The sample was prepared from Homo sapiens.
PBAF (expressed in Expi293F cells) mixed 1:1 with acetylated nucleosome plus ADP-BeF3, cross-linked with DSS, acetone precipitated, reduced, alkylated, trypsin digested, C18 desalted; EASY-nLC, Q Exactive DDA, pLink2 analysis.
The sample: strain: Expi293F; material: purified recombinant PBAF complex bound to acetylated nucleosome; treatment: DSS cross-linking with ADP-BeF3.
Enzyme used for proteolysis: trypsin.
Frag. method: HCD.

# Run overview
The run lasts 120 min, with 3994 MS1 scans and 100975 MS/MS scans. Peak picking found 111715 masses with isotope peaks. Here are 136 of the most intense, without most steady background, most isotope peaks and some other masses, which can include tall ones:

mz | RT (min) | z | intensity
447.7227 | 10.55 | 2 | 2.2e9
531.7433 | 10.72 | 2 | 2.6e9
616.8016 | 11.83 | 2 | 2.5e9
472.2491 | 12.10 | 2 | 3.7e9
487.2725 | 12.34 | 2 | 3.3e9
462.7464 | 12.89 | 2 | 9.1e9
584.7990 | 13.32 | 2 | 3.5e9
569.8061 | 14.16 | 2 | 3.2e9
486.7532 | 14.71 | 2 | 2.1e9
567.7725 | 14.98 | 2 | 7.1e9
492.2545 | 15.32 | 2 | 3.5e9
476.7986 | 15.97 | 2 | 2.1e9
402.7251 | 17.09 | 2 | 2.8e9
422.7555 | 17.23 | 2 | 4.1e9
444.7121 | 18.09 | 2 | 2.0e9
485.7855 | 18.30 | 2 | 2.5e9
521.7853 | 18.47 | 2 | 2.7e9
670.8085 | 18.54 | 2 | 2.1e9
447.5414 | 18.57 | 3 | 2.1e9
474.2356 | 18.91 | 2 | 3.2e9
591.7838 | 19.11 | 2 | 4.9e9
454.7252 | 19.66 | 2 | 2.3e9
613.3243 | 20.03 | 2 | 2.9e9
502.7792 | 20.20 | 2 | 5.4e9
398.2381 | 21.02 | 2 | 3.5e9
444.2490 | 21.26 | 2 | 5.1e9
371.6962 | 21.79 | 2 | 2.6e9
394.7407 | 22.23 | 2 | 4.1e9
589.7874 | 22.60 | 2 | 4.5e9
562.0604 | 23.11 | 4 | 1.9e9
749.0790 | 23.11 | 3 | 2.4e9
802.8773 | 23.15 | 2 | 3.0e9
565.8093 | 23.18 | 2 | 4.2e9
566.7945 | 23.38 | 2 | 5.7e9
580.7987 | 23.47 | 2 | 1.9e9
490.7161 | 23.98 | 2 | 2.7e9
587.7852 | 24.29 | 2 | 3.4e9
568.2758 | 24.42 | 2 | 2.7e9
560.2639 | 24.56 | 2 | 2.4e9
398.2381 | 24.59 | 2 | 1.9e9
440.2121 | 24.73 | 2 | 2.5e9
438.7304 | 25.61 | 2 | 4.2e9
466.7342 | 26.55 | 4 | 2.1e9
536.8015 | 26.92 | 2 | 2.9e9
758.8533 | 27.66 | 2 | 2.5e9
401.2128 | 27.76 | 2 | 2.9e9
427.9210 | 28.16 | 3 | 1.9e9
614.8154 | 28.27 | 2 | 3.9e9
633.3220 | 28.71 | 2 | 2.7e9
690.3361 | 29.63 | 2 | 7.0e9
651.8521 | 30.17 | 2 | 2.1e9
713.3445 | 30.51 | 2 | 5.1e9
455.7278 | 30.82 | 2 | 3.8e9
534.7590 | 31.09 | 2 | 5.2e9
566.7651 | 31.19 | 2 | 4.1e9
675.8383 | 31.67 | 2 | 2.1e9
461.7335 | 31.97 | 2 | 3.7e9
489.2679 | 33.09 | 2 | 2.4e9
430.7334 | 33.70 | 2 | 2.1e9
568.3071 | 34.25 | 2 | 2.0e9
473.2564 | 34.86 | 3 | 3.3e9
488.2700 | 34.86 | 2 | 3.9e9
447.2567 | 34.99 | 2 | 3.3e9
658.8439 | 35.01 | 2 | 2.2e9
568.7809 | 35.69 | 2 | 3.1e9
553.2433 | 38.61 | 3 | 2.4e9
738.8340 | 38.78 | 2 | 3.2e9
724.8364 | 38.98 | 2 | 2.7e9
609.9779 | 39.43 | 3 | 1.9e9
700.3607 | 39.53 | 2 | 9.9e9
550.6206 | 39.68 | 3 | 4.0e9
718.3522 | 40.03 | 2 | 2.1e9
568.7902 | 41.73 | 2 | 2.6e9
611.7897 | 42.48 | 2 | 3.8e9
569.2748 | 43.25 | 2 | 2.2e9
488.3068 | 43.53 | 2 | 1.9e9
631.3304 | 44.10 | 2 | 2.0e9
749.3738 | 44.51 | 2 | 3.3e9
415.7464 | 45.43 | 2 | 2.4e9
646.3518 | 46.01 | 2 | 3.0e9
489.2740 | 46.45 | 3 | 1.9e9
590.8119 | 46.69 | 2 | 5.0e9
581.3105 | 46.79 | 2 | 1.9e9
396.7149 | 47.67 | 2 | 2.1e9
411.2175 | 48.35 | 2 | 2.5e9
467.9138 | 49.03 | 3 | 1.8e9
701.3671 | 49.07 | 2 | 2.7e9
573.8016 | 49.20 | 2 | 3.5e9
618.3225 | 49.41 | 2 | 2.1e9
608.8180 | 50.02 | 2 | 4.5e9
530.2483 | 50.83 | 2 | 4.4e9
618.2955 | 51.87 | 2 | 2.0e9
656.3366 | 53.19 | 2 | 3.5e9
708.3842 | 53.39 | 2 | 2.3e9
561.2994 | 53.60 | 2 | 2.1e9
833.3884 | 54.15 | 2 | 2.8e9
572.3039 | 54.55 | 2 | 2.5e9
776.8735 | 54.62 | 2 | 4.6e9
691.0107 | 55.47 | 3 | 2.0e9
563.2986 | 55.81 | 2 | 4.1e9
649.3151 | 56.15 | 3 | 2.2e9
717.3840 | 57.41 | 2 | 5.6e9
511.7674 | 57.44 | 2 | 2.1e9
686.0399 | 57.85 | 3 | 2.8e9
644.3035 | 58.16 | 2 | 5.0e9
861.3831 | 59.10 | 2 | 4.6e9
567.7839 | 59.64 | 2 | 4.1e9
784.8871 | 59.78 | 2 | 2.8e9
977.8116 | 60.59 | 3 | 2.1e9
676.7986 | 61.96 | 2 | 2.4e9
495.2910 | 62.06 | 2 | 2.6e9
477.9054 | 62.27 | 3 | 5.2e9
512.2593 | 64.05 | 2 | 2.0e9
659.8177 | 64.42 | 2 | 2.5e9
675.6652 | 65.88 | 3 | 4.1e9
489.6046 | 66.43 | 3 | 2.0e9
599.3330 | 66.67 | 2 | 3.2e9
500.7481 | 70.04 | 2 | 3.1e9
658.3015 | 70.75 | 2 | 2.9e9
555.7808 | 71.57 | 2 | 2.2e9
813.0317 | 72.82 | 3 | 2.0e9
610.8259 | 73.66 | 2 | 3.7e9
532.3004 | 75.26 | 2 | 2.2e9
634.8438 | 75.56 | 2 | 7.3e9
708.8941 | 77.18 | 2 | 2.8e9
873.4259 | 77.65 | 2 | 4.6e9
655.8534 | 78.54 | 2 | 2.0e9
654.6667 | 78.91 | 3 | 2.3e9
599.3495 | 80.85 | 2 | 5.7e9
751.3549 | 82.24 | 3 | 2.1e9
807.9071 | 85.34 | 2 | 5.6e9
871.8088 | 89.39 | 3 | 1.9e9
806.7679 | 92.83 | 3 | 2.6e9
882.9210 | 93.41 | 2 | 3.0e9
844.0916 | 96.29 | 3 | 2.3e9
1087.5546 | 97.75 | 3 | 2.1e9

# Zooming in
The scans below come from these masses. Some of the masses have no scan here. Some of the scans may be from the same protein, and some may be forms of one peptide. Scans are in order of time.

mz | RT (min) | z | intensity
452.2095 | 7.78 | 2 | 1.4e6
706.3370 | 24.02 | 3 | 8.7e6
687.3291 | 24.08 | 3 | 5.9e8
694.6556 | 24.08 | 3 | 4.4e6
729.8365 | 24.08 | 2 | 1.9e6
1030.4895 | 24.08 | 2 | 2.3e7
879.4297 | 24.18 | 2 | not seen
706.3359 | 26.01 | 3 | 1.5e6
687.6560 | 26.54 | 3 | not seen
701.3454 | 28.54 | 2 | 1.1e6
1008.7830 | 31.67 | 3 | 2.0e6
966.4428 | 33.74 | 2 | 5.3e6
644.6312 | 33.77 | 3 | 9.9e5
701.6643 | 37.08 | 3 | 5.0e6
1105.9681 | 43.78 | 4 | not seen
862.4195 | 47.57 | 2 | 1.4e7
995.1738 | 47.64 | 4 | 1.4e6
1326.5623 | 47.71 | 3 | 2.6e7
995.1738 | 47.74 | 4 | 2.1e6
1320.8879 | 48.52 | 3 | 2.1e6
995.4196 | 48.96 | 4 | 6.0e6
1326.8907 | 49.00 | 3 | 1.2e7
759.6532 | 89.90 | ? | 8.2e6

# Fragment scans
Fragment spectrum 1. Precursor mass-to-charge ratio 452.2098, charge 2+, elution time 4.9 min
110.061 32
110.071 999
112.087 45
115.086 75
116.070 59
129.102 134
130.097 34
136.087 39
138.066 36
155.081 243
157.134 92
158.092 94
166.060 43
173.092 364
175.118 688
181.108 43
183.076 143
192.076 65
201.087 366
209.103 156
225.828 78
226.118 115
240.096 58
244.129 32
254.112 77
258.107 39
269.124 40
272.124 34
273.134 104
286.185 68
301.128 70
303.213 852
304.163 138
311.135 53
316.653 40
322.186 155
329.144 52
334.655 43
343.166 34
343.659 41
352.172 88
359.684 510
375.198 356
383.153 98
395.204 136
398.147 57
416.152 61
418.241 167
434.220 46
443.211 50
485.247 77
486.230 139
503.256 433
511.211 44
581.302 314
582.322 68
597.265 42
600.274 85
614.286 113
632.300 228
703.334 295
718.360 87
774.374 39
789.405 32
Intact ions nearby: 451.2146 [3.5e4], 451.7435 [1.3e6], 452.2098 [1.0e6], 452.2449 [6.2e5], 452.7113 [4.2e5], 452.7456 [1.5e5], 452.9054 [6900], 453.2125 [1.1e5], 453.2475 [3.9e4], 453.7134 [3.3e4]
Fragment assignments:
ion	m/z
y1	175.118
y2	304.163
y3	375.198
y4	503.256
y5	632.300
y5++	316.653
y6	703.334
y6++	352.172
y7	774.374
b2	201.087
b3	272.124
y1-NH3	158.092
y4-H2O	485.247
y4-NH3	486.230
y5-H2O	614.286
y6-H2O++	343.166
y6-NH3++	343.659
b2-H2O	183.076
b3-H2O	254.112
b4-H2O	383.153
b5-H2O	511.211
a2	173.092
a3	244.129
precursor-H2O++	443.211
int EQ-H2O	240.096
int EQ	258.107
int AEQ-H2O	311.135
int AEQ	329.144
R-NH3 immonium	112.087
Leading candidate: EAAEQAER
Chance of being right: 99%

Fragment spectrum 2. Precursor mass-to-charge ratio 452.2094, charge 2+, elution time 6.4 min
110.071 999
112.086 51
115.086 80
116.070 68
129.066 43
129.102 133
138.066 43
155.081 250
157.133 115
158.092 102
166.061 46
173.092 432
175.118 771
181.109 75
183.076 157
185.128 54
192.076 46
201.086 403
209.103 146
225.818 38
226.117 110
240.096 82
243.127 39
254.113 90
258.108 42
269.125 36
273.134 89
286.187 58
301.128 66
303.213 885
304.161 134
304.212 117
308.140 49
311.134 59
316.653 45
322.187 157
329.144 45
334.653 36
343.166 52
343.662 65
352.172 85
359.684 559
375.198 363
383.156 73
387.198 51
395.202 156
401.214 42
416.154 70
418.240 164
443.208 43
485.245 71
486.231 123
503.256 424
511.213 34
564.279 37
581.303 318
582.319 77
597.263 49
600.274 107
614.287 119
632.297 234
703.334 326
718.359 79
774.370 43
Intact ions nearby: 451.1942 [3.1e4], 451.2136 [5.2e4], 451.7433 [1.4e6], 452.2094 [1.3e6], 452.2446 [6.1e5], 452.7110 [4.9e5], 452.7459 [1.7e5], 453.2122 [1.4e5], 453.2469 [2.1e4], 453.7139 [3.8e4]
The same precursor as scan 1, but 2 min later. Recurring here: that scan's y2, y3, y4, y5, y5++, y6, y6++ and y7.
Fragment assignments:
ion	m/z
y1	175.118
y2	304.161
y3	375.198
y4	503.256
y5	632.297
y5++	316.653
y6	703.334
y6++	352.172
y7	774.370
b2	201.086
y1-NH3	158.092
y4-H2O	485.245
y4-NH3	486.231
y4-H2O++	243.127
y5-H2O	614.287
y5-NH3++	308.140
y6-H2O++	343.166
b2-H2O	183.076
b3-H2O	254.113
b4-H2O	383.156
b5-H2O	511.213
a2	173.092
precursor-H2O++	443.208
int EQ-H2O	240.096
int EQ	258.108
int AEQ-H2O	311.134
int AEQ	329.144
R-NH3 immonium	112.086
Leading candidate: EAAEQAER
Chance of being right: 99%

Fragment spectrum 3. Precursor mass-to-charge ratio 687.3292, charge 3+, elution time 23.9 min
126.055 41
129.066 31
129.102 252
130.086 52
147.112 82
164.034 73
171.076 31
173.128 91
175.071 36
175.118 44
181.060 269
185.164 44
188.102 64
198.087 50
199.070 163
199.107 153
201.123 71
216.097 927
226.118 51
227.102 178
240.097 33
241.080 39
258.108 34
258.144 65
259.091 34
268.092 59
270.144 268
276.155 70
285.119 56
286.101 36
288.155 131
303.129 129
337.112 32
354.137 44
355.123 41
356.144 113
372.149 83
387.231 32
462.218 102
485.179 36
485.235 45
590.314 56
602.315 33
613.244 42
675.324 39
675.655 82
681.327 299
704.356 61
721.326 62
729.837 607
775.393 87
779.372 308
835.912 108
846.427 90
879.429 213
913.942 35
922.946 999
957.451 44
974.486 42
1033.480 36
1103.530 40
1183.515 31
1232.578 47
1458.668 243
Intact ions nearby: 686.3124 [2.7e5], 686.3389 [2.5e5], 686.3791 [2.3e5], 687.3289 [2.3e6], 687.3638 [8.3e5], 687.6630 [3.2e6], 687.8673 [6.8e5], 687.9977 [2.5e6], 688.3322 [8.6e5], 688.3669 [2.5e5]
Fragment assignments:
ion	m/z
y1	147.112
y2	276.155
y4	462.218
y5	590.314
y6	704.356
y7	775.393
y8	846.427
y9	974.486
y10	1103.530
y11	1232.578
y13	1458.668
y13++	729.837
y14++	779.372
y15++	835.912
y16++	879.429
y17++	922.946
b2	216.097
b3	303.129
b6	602.315
b9	957.451
y1-H2O	129.102
y1-NH3	130.086
y2-H2O	258.144
y13-NH3++	721.326
y17-H2O++	913.942
b2-H2O	198.087
b2-NH3	199.070
b3-H2O	285.119
b3-NH3	286.101
b4-H2O	372.149
b5-H2O	485.235
a2	188.102
precursor-H2O+++	681.327
int SI-CO	173.128
int SS	175.071
int PE-CO	199.107
int SI	201.123
int PE	227.102
int EQ-H2O	240.097
int EE-H2O	241.080
int EQ	258.108
int EE	259.091
int SSI-H2O	270.144
int SSI	288.155
int PEE	356.144
int PEEEQ	613.244
Leading candidate: SQSSIVPEEEQAANKGEEK
Chance of being right: 99%

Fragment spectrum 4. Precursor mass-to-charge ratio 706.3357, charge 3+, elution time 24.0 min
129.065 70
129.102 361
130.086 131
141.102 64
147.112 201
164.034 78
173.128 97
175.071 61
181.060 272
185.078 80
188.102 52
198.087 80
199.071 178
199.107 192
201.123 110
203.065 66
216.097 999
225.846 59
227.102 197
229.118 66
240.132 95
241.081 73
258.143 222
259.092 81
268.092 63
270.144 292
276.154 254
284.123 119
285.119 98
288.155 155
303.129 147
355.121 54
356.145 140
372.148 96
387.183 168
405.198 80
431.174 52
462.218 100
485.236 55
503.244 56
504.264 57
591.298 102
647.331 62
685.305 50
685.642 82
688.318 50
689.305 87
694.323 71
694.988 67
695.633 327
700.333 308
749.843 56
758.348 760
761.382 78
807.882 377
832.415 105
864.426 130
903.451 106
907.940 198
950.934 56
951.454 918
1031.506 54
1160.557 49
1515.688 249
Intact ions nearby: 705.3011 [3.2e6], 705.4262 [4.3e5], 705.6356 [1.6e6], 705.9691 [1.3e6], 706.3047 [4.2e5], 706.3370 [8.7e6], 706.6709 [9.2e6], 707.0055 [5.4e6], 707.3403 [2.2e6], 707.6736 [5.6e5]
Against scan 3, the neutral mass is about 57.02 Da heavier. Recurring here: scan 3's b2, b3, y1, y2 and y4. Shifted by that mass: that scan's y5 to 647.331, y6 to 761.382, y7 to 832.415, y8 to 903.451, y9 to 1031.506.
Fragment assignments:
ion	m/z
y1	147.112
y2	276.154
y3	405.198
y4	462.218
y5	647.331
y6	761.382
y7	832.415
y8	903.451
y9	1031.506
y10	1160.557
y13	1515.688
y13++	758.348
y14++	807.882
y15++	864.426
y16++	907.940
y17++	951.454
b2	216.097
b3	303.129
b5	503.244
y1-H2O	129.102
y1-NH3	130.086
y2-H2O	258.143
y3-H2O	387.183
b2-H2O	198.087
b2-NH3	199.071
b3-H2O	285.119
b4-H2O	372.148
b5-H2O	485.236
a2	188.102
precursor-H2O+++	700.333
int SI-CO	173.128
int SS	175.071
int PE-CO	199.107
int SI	201.123
int PE	227.102
int EE-H2O	241.081
int EE	259.092
int SSI-H2O	270.144
int SSI	288.155
int PEE	356.145
Leading candidate: SQSSIVPEEEQAANK[Carbamidomethyl]GEEK
Chance of being right: 90%

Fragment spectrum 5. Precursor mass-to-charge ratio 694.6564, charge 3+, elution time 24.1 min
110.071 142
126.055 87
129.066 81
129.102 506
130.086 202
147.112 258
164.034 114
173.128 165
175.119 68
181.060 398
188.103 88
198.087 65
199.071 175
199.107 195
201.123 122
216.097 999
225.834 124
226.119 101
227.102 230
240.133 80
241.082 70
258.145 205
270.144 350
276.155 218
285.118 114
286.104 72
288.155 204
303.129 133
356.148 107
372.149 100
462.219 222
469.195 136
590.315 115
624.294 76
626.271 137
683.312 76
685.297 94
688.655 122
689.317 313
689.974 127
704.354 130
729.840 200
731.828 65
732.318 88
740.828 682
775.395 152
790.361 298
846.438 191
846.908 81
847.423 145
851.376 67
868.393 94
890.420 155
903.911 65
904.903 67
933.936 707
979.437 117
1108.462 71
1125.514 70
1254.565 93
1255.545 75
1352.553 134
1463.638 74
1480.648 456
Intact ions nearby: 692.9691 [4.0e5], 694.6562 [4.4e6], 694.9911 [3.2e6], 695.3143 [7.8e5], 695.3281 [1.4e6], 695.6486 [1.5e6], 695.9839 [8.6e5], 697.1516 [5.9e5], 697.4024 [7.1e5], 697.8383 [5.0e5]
Relative to scan 3, the neutral mass is about 21.98 Da heavier. Recurring here: that scan's b3, y1, y2, y4, y5, y6, y7 and y8. Moved by the same mass, divided by the ion's charge: scan 3's y10 to 1125.514, y11 to 1254.565, y13 to 1480.648, y13++ to 740.828, y14++ to 790.361.
Fragment assignments:
ion	m/z
y1	147.112
y2	276.155
y4	462.219
y5	590.315
y6	704.354
y7	775.395
y8	846.438
y10	1125.514
y11	1254.565
y13	1480.648
y13++	740.828
y14++	790.361
y15++	846.908
y16++	890.420
y17++	933.936
b2	216.097
b3	303.129
b17++	903.911
y1-H2O	129.102
y1-NH3	130.086
y2-H2O	258.145
y13-H2O++	731.828
y13-NH3++	732.318
b2-H2O	198.087
b2-NH3	199.071
b3-H2O	285.118
b3-NH3	286.104
b4-H2O	372.149
a2	188.103
precursor-H2O+++	688.655
int SI-CO	173.128
int PE-CO	199.107
int SI	201.123
int PE	227.102
int SSI-H2O	270.144
int SSI	288.155
Leading candidate: SQSSIVPEEEQAANKGEEK and a sodium ion in place of a proton (+21.982 Da), position not fixed by the fragments
Chance of being right: 90%

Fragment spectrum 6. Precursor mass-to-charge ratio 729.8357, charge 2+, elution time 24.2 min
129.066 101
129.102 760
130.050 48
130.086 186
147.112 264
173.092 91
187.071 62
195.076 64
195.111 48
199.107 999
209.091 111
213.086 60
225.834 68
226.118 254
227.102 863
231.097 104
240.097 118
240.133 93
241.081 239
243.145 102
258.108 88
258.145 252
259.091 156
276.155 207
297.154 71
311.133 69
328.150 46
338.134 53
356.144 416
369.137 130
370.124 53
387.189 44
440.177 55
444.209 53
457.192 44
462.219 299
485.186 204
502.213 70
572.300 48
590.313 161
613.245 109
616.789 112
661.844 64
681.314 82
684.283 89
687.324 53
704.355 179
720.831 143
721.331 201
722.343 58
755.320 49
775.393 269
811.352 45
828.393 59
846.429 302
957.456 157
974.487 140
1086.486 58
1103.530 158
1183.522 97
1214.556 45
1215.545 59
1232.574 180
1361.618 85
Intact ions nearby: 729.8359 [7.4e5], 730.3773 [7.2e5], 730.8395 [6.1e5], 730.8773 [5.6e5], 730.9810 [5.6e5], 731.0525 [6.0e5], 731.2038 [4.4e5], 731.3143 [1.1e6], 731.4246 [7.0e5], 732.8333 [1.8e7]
Compared with scan 3, this peptide measures about 601.31 Da lighter. The two peak together, so the shorter may have broken off the longer in the ion source. The peaks in common include scan 3's y4, y5, y6, y7, y8, y9, y10 and y11. Moved by the same mass: that scan's b9 to 356.144 (b3 here).
Fragment assignments:
ion	m/z
y1	147.112
y2	276.155
y4	462.219
y5	590.313
y6	704.355
y7	775.393
y8	846.429
y9	974.487
y10	1103.530
y11	1232.574
y11++	616.789
y12	1361.618
y12++	681.314
b2	227.102
b3	356.144
b4	485.186
b5	613.245
b6	684.283
b7	755.320
b11	1183.522
y1-H2O	129.102
y1-NH3	130.086
y2-H2O	258.145
y3-H2O	387.189
y4-H2O	444.209
y5-H2O	572.300
y6-NH3	687.324
y9-NH3	957.456
y11-H2O	1214.556
y11-NH3	1215.545
b2-H2O	209.091
b3-H2O	338.134
a2	199.107
a3	328.150
a4	457.192
precursor-H2O++	720.831
precursor-NH3++	721.331
int GE	187.071
int EE-CO	231.097
int EQ-H2O	240.097
int EE-H2O	241.081
int NK	243.145
int EQ	258.108
int EE	259.091
Leading candidate: PEEEQAANKGEEK
Chance of being right: 99%

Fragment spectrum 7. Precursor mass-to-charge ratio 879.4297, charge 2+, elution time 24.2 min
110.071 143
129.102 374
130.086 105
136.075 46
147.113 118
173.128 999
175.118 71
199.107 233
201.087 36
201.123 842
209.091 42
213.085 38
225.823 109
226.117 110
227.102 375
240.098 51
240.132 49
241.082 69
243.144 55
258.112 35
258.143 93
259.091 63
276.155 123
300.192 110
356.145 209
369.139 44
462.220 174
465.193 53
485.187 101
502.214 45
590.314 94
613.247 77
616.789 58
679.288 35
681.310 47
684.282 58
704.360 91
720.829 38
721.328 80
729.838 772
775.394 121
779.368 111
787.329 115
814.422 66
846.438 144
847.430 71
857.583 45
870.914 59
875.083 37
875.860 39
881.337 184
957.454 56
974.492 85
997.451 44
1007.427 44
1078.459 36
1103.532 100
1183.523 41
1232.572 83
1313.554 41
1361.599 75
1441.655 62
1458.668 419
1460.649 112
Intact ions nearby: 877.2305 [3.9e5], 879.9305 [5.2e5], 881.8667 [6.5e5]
Relative to scan 6, this peptide measures about 299.19 Da heavier. Recurring here: scan 6's y6, y7, y8, y9, y10, y11, y11++ and y12++.
Fragment assignments:
ion	m/z
y1	147.113
y2	276.155
y4	462.220
y5	590.314
y6	704.360
y7	775.394
y8	846.438
y9	974.492
y10	1103.532
y11	1232.572
y11++	616.789
y12++	681.310
y13	1458.668
y13++	729.838
y14++	779.368
b2	201.123
b3	300.192
y1-H2O	129.102
y1-NH3	130.086
y2-H2O	258.143
y9-NH3	957.454
y13-NH3	1441.655
y13-H2O++	720.829
y13-NH3++	721.328
a2	173.128
precursor-NH3++	870.914
int PE-CO	199.107
int PE-H2O	209.091
int PE	227.102
int EE-H2O	241.082
int NK	243.144
int EE	259.091
int PEE	356.145
int PEEE	485.187
int PEEEQ	613.247
int PEEEQA	684.282
Leading candidate: SIVPEEEQAANKGEEK
Chance of being right: 99%

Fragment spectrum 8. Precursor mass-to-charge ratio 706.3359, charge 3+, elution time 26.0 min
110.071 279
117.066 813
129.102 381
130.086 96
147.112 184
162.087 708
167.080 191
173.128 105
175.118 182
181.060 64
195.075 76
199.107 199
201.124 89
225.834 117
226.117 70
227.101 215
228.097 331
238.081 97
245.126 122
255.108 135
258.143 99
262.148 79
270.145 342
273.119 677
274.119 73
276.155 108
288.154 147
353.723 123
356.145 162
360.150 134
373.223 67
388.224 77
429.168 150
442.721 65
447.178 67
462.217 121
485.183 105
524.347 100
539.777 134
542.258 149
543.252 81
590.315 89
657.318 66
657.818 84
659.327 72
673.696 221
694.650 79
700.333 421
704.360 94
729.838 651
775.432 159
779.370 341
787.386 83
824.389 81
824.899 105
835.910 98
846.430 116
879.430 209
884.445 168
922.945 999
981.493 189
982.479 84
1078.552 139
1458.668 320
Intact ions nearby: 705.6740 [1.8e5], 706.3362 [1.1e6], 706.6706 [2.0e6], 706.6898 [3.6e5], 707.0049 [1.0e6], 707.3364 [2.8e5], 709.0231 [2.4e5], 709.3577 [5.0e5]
Same precursor as scan 4, but 2 min later. A modification may sit on another residue here, which would move the fragments between the two sites. Shared peaks include scan 4's y1, y2 and y4.
Fragment assignments:
ion	m/z
y1	147.112
y2	276.155
y4	462.217
y5	590.315
y6	704.360
y8	846.430
y13	1458.668
y13++	729.838
y14++	779.370
y15++	835.910
y16++	879.430
y17++	922.945
b2	273.119
b3	360.150
b4	447.178
y1-H2O	129.102
y1-NH3	130.086
y2-H2O	258.143
b2-H2O	255.108
b4-H2O	429.168
b5-H2O	542.258
a1	117.066
a2	245.126
precursor-H2O+++	700.333
int SI-CO	173.128
int PE-CO	199.107
int SI	201.124
int PE	227.101
int SSI-H2O	270.145
int SSI	288.154
int PEE	356.145
int PEEE	485.183
Leading candidate: [Carbamidomethyl]-SQSSIVPEEEQAANKGEEK
Chance of being right: 70%

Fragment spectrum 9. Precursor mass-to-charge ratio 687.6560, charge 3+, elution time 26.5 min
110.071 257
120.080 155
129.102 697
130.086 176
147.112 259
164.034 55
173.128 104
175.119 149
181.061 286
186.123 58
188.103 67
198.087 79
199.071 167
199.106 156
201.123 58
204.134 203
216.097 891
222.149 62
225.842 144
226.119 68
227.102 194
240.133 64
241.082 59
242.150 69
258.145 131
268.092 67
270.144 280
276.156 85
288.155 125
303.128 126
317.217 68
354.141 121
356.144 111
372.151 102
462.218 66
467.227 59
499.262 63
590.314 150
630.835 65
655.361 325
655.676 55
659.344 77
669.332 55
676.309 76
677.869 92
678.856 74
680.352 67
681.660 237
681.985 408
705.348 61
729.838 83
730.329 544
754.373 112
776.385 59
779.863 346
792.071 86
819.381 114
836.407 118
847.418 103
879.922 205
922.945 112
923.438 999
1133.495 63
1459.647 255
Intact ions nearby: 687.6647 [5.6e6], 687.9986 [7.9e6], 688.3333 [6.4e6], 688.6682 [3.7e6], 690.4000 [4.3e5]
Relative to scan 3, the neutral mass is about 0.98 Da heavier. Recurring here: scan 3's b2, b3, y1, y2, y4 and y5. Moved by the same mass, divided by the ion's charge: scan 3's y6 to 705.348, y7 to 776.385, y8 to 847.418, y13 to 1459.647, y13++ to 730.329.
Fragment assignments:
ion	m/z
y1	147.112
y2	276.156
y4	462.218
y5	590.314
y6	705.348
y7	776.385
y8	847.418
y13	1459.647
y13++	730.329
y14++	779.863
y15++	836.407
y16++	879.922
y17++	923.438
b2	216.097
b3	303.128
y1-H2O	129.102
y1-NH3	130.086
y2-H2O	258.145
b2-H2O	198.087
b2-NH3	199.071
b4-H2O	372.151
a2	188.103
precursor-H2O+++	681.660
precursor-NH3+++	681.985
int SI-CO	173.128
int KG	186.123
int PE-CO	199.106
int SI	201.123
int PE	227.102
int SSI-H2O	270.144
int SSI	288.155
int PEE	356.144
Leading candidate: SQSSIVPEEEQAAN[Deamidated]KGEEK
Chance of being right: 99%

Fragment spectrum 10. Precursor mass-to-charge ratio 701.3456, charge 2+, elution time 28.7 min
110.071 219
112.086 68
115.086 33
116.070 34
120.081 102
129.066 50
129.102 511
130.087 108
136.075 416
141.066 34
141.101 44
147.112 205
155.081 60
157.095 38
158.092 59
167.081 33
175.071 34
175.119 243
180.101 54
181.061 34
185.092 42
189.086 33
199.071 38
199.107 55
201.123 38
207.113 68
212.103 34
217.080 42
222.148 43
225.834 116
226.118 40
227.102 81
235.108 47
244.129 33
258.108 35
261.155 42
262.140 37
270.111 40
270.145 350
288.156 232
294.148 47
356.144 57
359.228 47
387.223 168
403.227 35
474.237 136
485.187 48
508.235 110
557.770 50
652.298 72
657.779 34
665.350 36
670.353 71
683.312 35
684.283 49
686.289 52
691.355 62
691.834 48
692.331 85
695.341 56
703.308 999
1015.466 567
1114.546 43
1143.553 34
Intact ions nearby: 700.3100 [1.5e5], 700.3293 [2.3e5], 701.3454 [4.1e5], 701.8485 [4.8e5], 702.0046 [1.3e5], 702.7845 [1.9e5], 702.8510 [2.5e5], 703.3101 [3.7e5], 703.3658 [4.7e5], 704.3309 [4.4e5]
Fragment assignments:
ion	m/z
y1	147.112
y2	261.155
y4	403.227
y9	1015.466
y9++	508.235
y10	1114.546
y10++	557.770
b2	175.071
b3	288.156
b4	387.223
y1-H2O	129.102
y1-NH3	130.087
y2-NH3	244.129
b3-H2O	270.145
a4	359.228
int PEE	356.144
int PEEE	485.187
int PEEEQA	684.283
Leading candidate: SSIVPEEEQAANK
Chance of being right: 99%

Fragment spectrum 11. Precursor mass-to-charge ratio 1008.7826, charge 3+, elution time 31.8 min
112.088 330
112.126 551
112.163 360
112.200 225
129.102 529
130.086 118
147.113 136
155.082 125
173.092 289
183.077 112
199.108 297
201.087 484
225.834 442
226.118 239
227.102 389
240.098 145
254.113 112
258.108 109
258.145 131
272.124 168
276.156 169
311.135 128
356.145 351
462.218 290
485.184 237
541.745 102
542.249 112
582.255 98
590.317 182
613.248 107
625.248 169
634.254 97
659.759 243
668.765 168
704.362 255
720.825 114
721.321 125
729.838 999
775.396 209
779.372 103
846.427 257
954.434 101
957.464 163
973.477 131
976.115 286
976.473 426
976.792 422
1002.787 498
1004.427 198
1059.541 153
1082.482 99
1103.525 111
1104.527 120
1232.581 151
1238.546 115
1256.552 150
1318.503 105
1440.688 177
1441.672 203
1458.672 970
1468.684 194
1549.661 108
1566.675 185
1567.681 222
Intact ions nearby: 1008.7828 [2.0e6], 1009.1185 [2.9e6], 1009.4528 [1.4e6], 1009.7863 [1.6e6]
Against scan 4, this peptide measures about 907.34 Da heavier. Recurring here: scan 4's y1, y2 and y4.
Fragment assignments:
ion	m/z
y1	147.113
y2	276.156
y4	462.218
y5	590.317
y6	704.362
y7	775.396
y8	846.427
y10	1103.525
y11	1232.581
y13	1458.672
y13++	729.838
y14++	779.372
b2	201.087
b3	272.124
b11++	634.254
b14	1566.675
y1-H2O	129.102
y1-NH3	130.086
y2-H2O	258.145
y9-NH3	957.464
y13-H2O++	720.825
y13-NH3++	721.321
b2-H2O	183.077
b3-H2O	254.113
b6-H2O	582.255
b9-H3PO4	954.434
b10-H3PO4	1082.482
b10-H3PO4++	541.745
b11-H2O++	625.248
b12-H3PO4	1256.552
b12-H2O++	668.765
b14-H3PO4	1468.684
b14-NH3	1549.661
a2	173.092
precursor-H3PO4+++	976.115
precursor-H2O+++	1002.787
int PE-CO	199.108
int PE	227.102
int EQ-H2O	240.098
int EQ	258.108
int PEE	356.145
int PEEE	485.184
int PEEEQ	613.248
R-NH3 immonium	112.088
b10-H3PO4++ isotope	542.249
y10 isotope	1104.527
b14 isotope	1567.681
Leading candidate: EAAEQAERS[Phospho]QSSIVPEEEQAANKGEEK
Chance of being right: 70%
Next best: EAAEQAERSQS[Phospho]SIVPEEEQAANKGEEK (10%)

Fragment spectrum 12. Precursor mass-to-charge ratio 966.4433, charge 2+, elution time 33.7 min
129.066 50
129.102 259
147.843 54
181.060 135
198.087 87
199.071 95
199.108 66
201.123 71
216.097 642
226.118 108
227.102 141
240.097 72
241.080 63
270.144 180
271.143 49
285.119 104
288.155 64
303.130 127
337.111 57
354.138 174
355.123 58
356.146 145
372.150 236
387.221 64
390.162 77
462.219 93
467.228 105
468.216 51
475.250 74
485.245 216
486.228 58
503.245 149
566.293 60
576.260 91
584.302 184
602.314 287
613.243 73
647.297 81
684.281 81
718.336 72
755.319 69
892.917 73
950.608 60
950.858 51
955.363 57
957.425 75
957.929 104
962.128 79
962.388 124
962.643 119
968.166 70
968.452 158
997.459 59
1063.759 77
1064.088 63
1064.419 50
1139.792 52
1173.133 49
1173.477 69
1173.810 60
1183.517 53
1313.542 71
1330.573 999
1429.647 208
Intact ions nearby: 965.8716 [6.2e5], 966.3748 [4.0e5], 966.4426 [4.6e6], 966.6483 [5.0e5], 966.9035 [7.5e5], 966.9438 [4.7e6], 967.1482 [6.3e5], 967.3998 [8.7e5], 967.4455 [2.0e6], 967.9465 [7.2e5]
Against scan 3, this peptide measures about 128.09 Da lighter. Shared peaks include that scan's b2, b3 and b6. Shifted by that mass: that scan's y5 to 462.219 (y4 here), y6 to 576.260 (y5 here), y7 to 647.297 (y6 here), y8 to 718.336 (y7 here), y13 to 1330.573 (y12 here).
Fragment assignments:
ion	m/z
y4	462.219
y5	576.260
y6	647.297
y7	718.336
y12	1330.573
y13	1429.647
b2	216.097
b3	303.130
b4	390.162
b5	503.245
b6	602.314
b17++	892.917
y12-NH3	1313.542
b2-H2O	198.087
b2-NH3	199.071
b3-H2O	285.119
b4-H2O	372.150
b6-H2O	584.302
a5	475.250
precursor-NH3++	957.929
int PE-CO	199.108
int SI	201.123
int PE	227.102
int SSI-H2O	270.144
int SSI	288.155
int PEE	356.146
int SSIV	387.221
int PEEEQ	613.243
int PEEEQA	684.281
Leading candidate: SQSSIVPEEEQAANKGEE
Chance of being right: 99%

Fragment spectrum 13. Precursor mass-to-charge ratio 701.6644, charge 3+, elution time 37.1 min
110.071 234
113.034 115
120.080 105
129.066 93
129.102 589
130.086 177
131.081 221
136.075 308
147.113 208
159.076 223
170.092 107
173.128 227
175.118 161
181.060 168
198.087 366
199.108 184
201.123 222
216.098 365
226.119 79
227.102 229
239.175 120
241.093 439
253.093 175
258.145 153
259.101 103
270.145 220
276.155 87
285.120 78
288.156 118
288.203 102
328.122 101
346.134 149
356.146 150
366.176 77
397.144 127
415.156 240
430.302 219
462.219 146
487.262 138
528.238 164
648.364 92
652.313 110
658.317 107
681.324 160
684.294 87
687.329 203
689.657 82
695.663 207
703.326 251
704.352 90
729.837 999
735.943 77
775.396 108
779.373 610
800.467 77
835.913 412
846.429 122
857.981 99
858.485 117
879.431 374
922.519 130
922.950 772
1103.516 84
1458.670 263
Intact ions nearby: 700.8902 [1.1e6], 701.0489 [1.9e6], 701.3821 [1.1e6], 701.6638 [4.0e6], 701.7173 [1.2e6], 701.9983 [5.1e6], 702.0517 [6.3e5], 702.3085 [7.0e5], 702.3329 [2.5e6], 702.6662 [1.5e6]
Compared with scan 4, the neutral mass is about 14.01 Da lighter. Shared peaks include that scan's y1, y2 and y4.
Fragment assignments:
ion	m/z
y1	147.113
y2	276.155
y4	462.219
y6	704.352
y7	775.396
y8	846.429
y13	1458.670
y13++	729.837
y14++	779.373
y15++	835.913
y16++	879.431
y17++	922.950
y18+++	658.317
b2	259.101
b3	346.134
y1-H2O	129.102
y1-NH3	130.086
y2-H2O	258.145
y6-NH3	687.329
b2-H2O	241.093
b3-H2O	328.122
b4-H2O	415.156
b5-H2O	528.238
precursor-H2O+++	695.663
int SI-CO	173.128
int QS-H2O	198.087
int PE-CO	199.108
int SI	201.123
int QS	216.098
int PE	227.102
int SSI-H2O	270.145
int SSI	288.156
int PEE	356.146
Leading candidate: [Carbamyl]-SQSSIVPEEEQAANKGEEK
Chance of being right: 90%

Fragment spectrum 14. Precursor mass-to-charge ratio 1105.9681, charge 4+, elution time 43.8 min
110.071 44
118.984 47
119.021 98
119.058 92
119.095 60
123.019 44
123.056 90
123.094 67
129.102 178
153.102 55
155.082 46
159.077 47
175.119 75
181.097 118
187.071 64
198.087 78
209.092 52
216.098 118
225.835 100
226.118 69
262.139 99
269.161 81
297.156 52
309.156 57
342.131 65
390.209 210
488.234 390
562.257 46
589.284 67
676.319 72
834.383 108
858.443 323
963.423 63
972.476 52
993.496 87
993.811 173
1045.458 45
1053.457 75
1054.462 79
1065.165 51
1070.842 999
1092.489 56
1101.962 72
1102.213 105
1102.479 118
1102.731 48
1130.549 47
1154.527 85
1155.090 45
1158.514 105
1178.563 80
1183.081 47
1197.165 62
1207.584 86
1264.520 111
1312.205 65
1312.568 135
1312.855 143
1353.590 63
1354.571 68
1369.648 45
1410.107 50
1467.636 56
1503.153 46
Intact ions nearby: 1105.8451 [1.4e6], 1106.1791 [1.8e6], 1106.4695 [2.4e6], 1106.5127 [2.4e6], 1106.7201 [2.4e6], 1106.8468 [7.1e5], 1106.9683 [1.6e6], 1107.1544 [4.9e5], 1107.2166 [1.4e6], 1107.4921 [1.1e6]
Fragment assignments:
ion	m/z
y2	262.139
y4	488.234
y5	589.284
y6	676.319
y8	834.383
y9	963.423
b2	187.071
b9	1045.458
b10	1158.514
b27+++	1053.457
y1-H2O	129.102
a2	159.077
H immonium	110.071
Leading candidate: GEEKKDDENIPMETEETHLEETTESQQNGEEGTSTPEDK
Chance of being right: 90%

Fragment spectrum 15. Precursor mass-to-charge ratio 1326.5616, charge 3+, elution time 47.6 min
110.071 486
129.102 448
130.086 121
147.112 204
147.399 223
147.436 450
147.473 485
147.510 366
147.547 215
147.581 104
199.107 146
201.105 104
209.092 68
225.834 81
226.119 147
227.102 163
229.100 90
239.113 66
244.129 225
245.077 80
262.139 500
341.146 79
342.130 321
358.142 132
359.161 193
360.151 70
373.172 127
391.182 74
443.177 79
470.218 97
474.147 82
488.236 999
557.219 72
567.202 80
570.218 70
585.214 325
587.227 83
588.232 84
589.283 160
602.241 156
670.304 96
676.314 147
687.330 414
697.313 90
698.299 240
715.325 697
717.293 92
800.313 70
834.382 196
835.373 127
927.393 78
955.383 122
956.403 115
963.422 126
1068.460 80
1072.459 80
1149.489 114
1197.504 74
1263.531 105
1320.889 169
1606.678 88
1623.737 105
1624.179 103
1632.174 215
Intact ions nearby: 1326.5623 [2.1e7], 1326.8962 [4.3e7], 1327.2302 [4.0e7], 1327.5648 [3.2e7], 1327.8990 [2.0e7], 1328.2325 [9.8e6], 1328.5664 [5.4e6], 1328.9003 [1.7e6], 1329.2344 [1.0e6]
Compared with scan 14, this peptide measures about 443.18 Da lighter. The peaks in common include that scan's y2, y4, y5, y6, y8 and y9. Shifted by that mass: scan 14's b10 to 715.325 (b6 here).
Fragment assignments:
ion	m/z
y1	147.112
y2	262.139
y3	391.182
y4	488.236
y5	589.283
y6	676.314
y8	834.382
y9	963.422
y11	1149.489
y12	1263.531
y15	1606.678
y29++	1632.174
b2	244.129
b5	602.241
b6	715.325
b9	1072.459
y1-H2O	129.102
y1-NH3	130.086
y3-H2O	373.172
b2-H2O	226.119
b2-NH3	227.102
b3-H2O	341.146
b3-NH3	342.130
b5-NH3	585.214
b6-H2O	697.313
b6-NH3	698.299
a6	687.330
precursor-NH3+++	1320.889
int TP	199.107
int PM-CO	201.105
int PM	229.100
int TH	239.113
int DE	245.077
int PME	358.142
int TPED	443.177
int DDEN	474.147
int PMETE	588.232
H immonium	110.071
Leading candidate: KDDENIPMETEETHLEETTESQQNGEEGTSTPEDK
Chance of being right: 99%

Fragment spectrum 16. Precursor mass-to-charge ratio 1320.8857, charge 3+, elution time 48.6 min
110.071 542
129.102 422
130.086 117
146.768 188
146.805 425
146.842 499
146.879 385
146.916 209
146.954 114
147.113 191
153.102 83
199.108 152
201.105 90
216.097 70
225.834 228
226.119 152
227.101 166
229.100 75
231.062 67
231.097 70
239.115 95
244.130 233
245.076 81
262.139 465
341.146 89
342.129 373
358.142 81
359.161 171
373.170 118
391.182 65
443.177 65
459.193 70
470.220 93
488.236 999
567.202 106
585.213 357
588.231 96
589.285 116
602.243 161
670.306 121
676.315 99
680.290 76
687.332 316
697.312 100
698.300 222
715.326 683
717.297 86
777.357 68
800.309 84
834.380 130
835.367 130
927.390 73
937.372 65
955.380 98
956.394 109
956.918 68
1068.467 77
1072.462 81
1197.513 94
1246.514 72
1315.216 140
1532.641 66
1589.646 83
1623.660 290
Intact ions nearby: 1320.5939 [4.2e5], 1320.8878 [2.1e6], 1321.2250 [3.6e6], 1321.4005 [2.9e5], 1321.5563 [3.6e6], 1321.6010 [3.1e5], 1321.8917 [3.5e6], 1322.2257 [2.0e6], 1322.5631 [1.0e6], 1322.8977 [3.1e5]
Against scan 15, this peptide measures about 17.03 Da lighter. The peaks in common include that scan's b9, y1, y2, y3, y4, y5, y6 and y8. Shifted by that mass, divided by the ion's charge: that scan's y12 to 1246.514, y15 to 1589.646, y29++ to 1623.660.
Fragment assignments:
ion	m/z
y1	147.113
y2	262.139
y3	391.182
y4	488.236
y5	589.285
y6	676.315
y7	777.357
y8	834.380
y12	1246.514
y15	1589.646
y29++	1623.660
b2	244.130
b3	359.161
b5	602.243
b6	715.326
b9	1072.462
b13	1532.641
y1-H2O	129.102
y1-NH3	130.086
y3-H2O	373.170
y4-H2O	470.220
b2-H2O	226.119
b2-NH3	227.101
b3-H2O	341.146
b3-NH3	342.129
b5-NH3	585.213
b6-H2O	697.312
b6-NH3	698.300
a6	687.332
precursor-NH3+++	1315.216
int TP	199.108
int PM-CO	201.105
int SQ	216.097
int PM	229.100
int DD	231.062
int ET	231.097
int TH	239.115
int DE	245.076
int PME	358.142
int TPED	443.177
int PMET	459.193
int PMETE	588.231
H immonium	110.071
Leading candidate: KDDENIPMETEETHLEETTESQQN[Ammonia-loss]GEEGTSTPEDK
Chance of being right: 55%
Next best: KDDENIPMETEETHLEETTESQ[Ammonia-loss]QNGEEGTSTPEDK (10%); KDDENIPMETEETHLEETTESQQ[Ammonia-loss]NGEEGTSTPEDK (10%)

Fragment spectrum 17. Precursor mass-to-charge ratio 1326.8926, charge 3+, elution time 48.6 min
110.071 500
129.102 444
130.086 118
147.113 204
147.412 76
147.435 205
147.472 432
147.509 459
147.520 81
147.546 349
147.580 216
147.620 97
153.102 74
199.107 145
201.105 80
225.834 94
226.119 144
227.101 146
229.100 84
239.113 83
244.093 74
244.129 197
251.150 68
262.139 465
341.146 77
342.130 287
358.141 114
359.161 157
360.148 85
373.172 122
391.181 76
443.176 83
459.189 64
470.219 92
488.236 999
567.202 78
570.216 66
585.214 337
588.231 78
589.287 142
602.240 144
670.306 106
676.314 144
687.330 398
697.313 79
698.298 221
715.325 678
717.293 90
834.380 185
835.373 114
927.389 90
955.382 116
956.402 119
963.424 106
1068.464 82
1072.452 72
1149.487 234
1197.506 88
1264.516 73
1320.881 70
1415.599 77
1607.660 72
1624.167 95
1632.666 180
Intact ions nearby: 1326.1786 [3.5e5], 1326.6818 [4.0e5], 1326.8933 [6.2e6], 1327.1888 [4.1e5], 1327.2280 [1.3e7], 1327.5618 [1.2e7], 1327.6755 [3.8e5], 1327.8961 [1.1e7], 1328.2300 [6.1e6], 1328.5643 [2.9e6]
Compared with scan 15, the neutral mass is about 0.99 Da heavier. Shared peaks include that scan's y2, y3, y4, y5, y6, y8, y9 and y11. Moved by the same mass, divided by the ion's charge: that scan's y12 to 1264.516, y15 to 1607.660, y29++ to 1632.666.
Fragment assignments:
ion	m/z
y1	147.113
y2	262.139
y3	391.181
y4	488.236
y5	589.287
y6	676.314
y8	834.380
y9	963.424
y11	1149.487
y12	1264.516
y15	1607.660
y29++	1632.666
b2	244.129
b3	359.161
b5	602.240
b6	715.325
b9	1072.452
b16++	956.402
b24++	1415.599
y1-H2O	129.102
y1-NH3	130.086
y3-H2O	373.172
y4-H2O	470.219
y29-NH3++	1624.167
b2-H2O	226.119
b2-NH3	227.101
b3-H2O	341.146
b3-NH3	342.130
b5-NH3	585.214
b6-H2O	697.313
b6-NH3	698.298
a6	687.330
precursor-H2O+++	1320.881
int TP	199.107
int PM-CO	201.105
int PM	229.100
int TH	239.113
int EN	244.093
int HL	251.150
int PME	358.141
int TPED	443.176
int PMET	459.189
int PMETE	588.231
H immonium	110.071
Leading candidate: KDDENIPMETEETHLEETTESQQN[Deamidated]GEEGTSTPEDK
Chance of being right: 98%

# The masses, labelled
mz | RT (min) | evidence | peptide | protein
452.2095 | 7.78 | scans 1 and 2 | EAAEQAER | SMARCE1
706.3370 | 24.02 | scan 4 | SQSSIVPEEEQAANK[Carbamidomethyl]GEEK | SMARCE1
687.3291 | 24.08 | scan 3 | SQSSIVPEEEQAANKGEEK | SMARCE1
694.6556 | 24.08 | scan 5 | SQSSIVPEEEQAANKGEEK and a sodium ion in place of a proton (+21.982 Da), position not fixed by the fragments | SMARCE1
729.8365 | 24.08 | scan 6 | PEEEQAANKGEEK | SMARCE1
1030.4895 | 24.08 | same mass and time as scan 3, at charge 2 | SQSSIVPEEEQAANKGEEK | SMARCE1
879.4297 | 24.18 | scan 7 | SIVPEEEQAANKGEEK | SMARCE1
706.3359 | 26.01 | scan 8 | [Carbamidomethyl]-SQSSIVPEEEQAANKGEEK (uncertain) | SMARCE1, if the peptide is right
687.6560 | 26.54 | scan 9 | SQSSIVPEEEQAAN[Deamidated]KGEEK | SMARCE1
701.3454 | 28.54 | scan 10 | SSIVPEEEQAANK | SMARCE1
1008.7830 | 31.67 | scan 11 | EAAEQAERS[Phospho]QSSIVPEEEQAANKGEEK (site uncertain) | SMARCE1
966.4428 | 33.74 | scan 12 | SQSSIVPEEEQAANKGEE | SMARCE1
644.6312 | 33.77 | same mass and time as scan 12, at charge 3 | SQSSIVPEEEQAANKGEE | SMARCE1
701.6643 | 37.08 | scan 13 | [Carbamyl]-SQSSIVPEEEQAANKGEEK | SMARCE1
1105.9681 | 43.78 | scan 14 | GEEKKDDENIPMETEETHLEETTESQQNGEEGTSTPEDK | SMARCE1
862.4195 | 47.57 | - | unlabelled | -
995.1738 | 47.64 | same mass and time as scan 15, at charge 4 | KDDENIPMETEETHLEETTESQQNGEEGTSTPEDK | SMARCE1
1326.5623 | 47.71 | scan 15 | KDDENIPMETEETHLEETTESQQNGEEGTSTPEDK | SMARCE1
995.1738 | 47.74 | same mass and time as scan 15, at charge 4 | KDDENIPMETEETHLEETTESQQNGEEGTSTPEDK | SMARCE1
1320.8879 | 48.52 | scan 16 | KDDENIPMETEETHLEETTESQQN[Ammonia-loss]GEEGTSTPEDK (uncertain) | SMARCE1, if the peptide is right
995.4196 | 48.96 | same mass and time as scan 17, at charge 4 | KDDENIPMETEETHLEETTESQQN[Deamidated]GEEGTSTPEDK | SMARCE1
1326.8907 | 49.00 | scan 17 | KDDENIPMETEETHLEETTESQQN[Deamidated]GEEGTSTPEDK | SMARCE1
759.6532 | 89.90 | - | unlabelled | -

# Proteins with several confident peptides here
- Scans 1, 2, 3, 4, 5, 6, 7, 9, 10, 11, 12, 13, 14, 15 and 17: 9 peptides of SWI/SNF-related matrix-associated actin-dependent regulator of chromatin subfamily E member 1 (SMARCE1, Q969G3). These scans cover residues 306-367 of its 411 residues. Scans 8 and 16 may belong here too.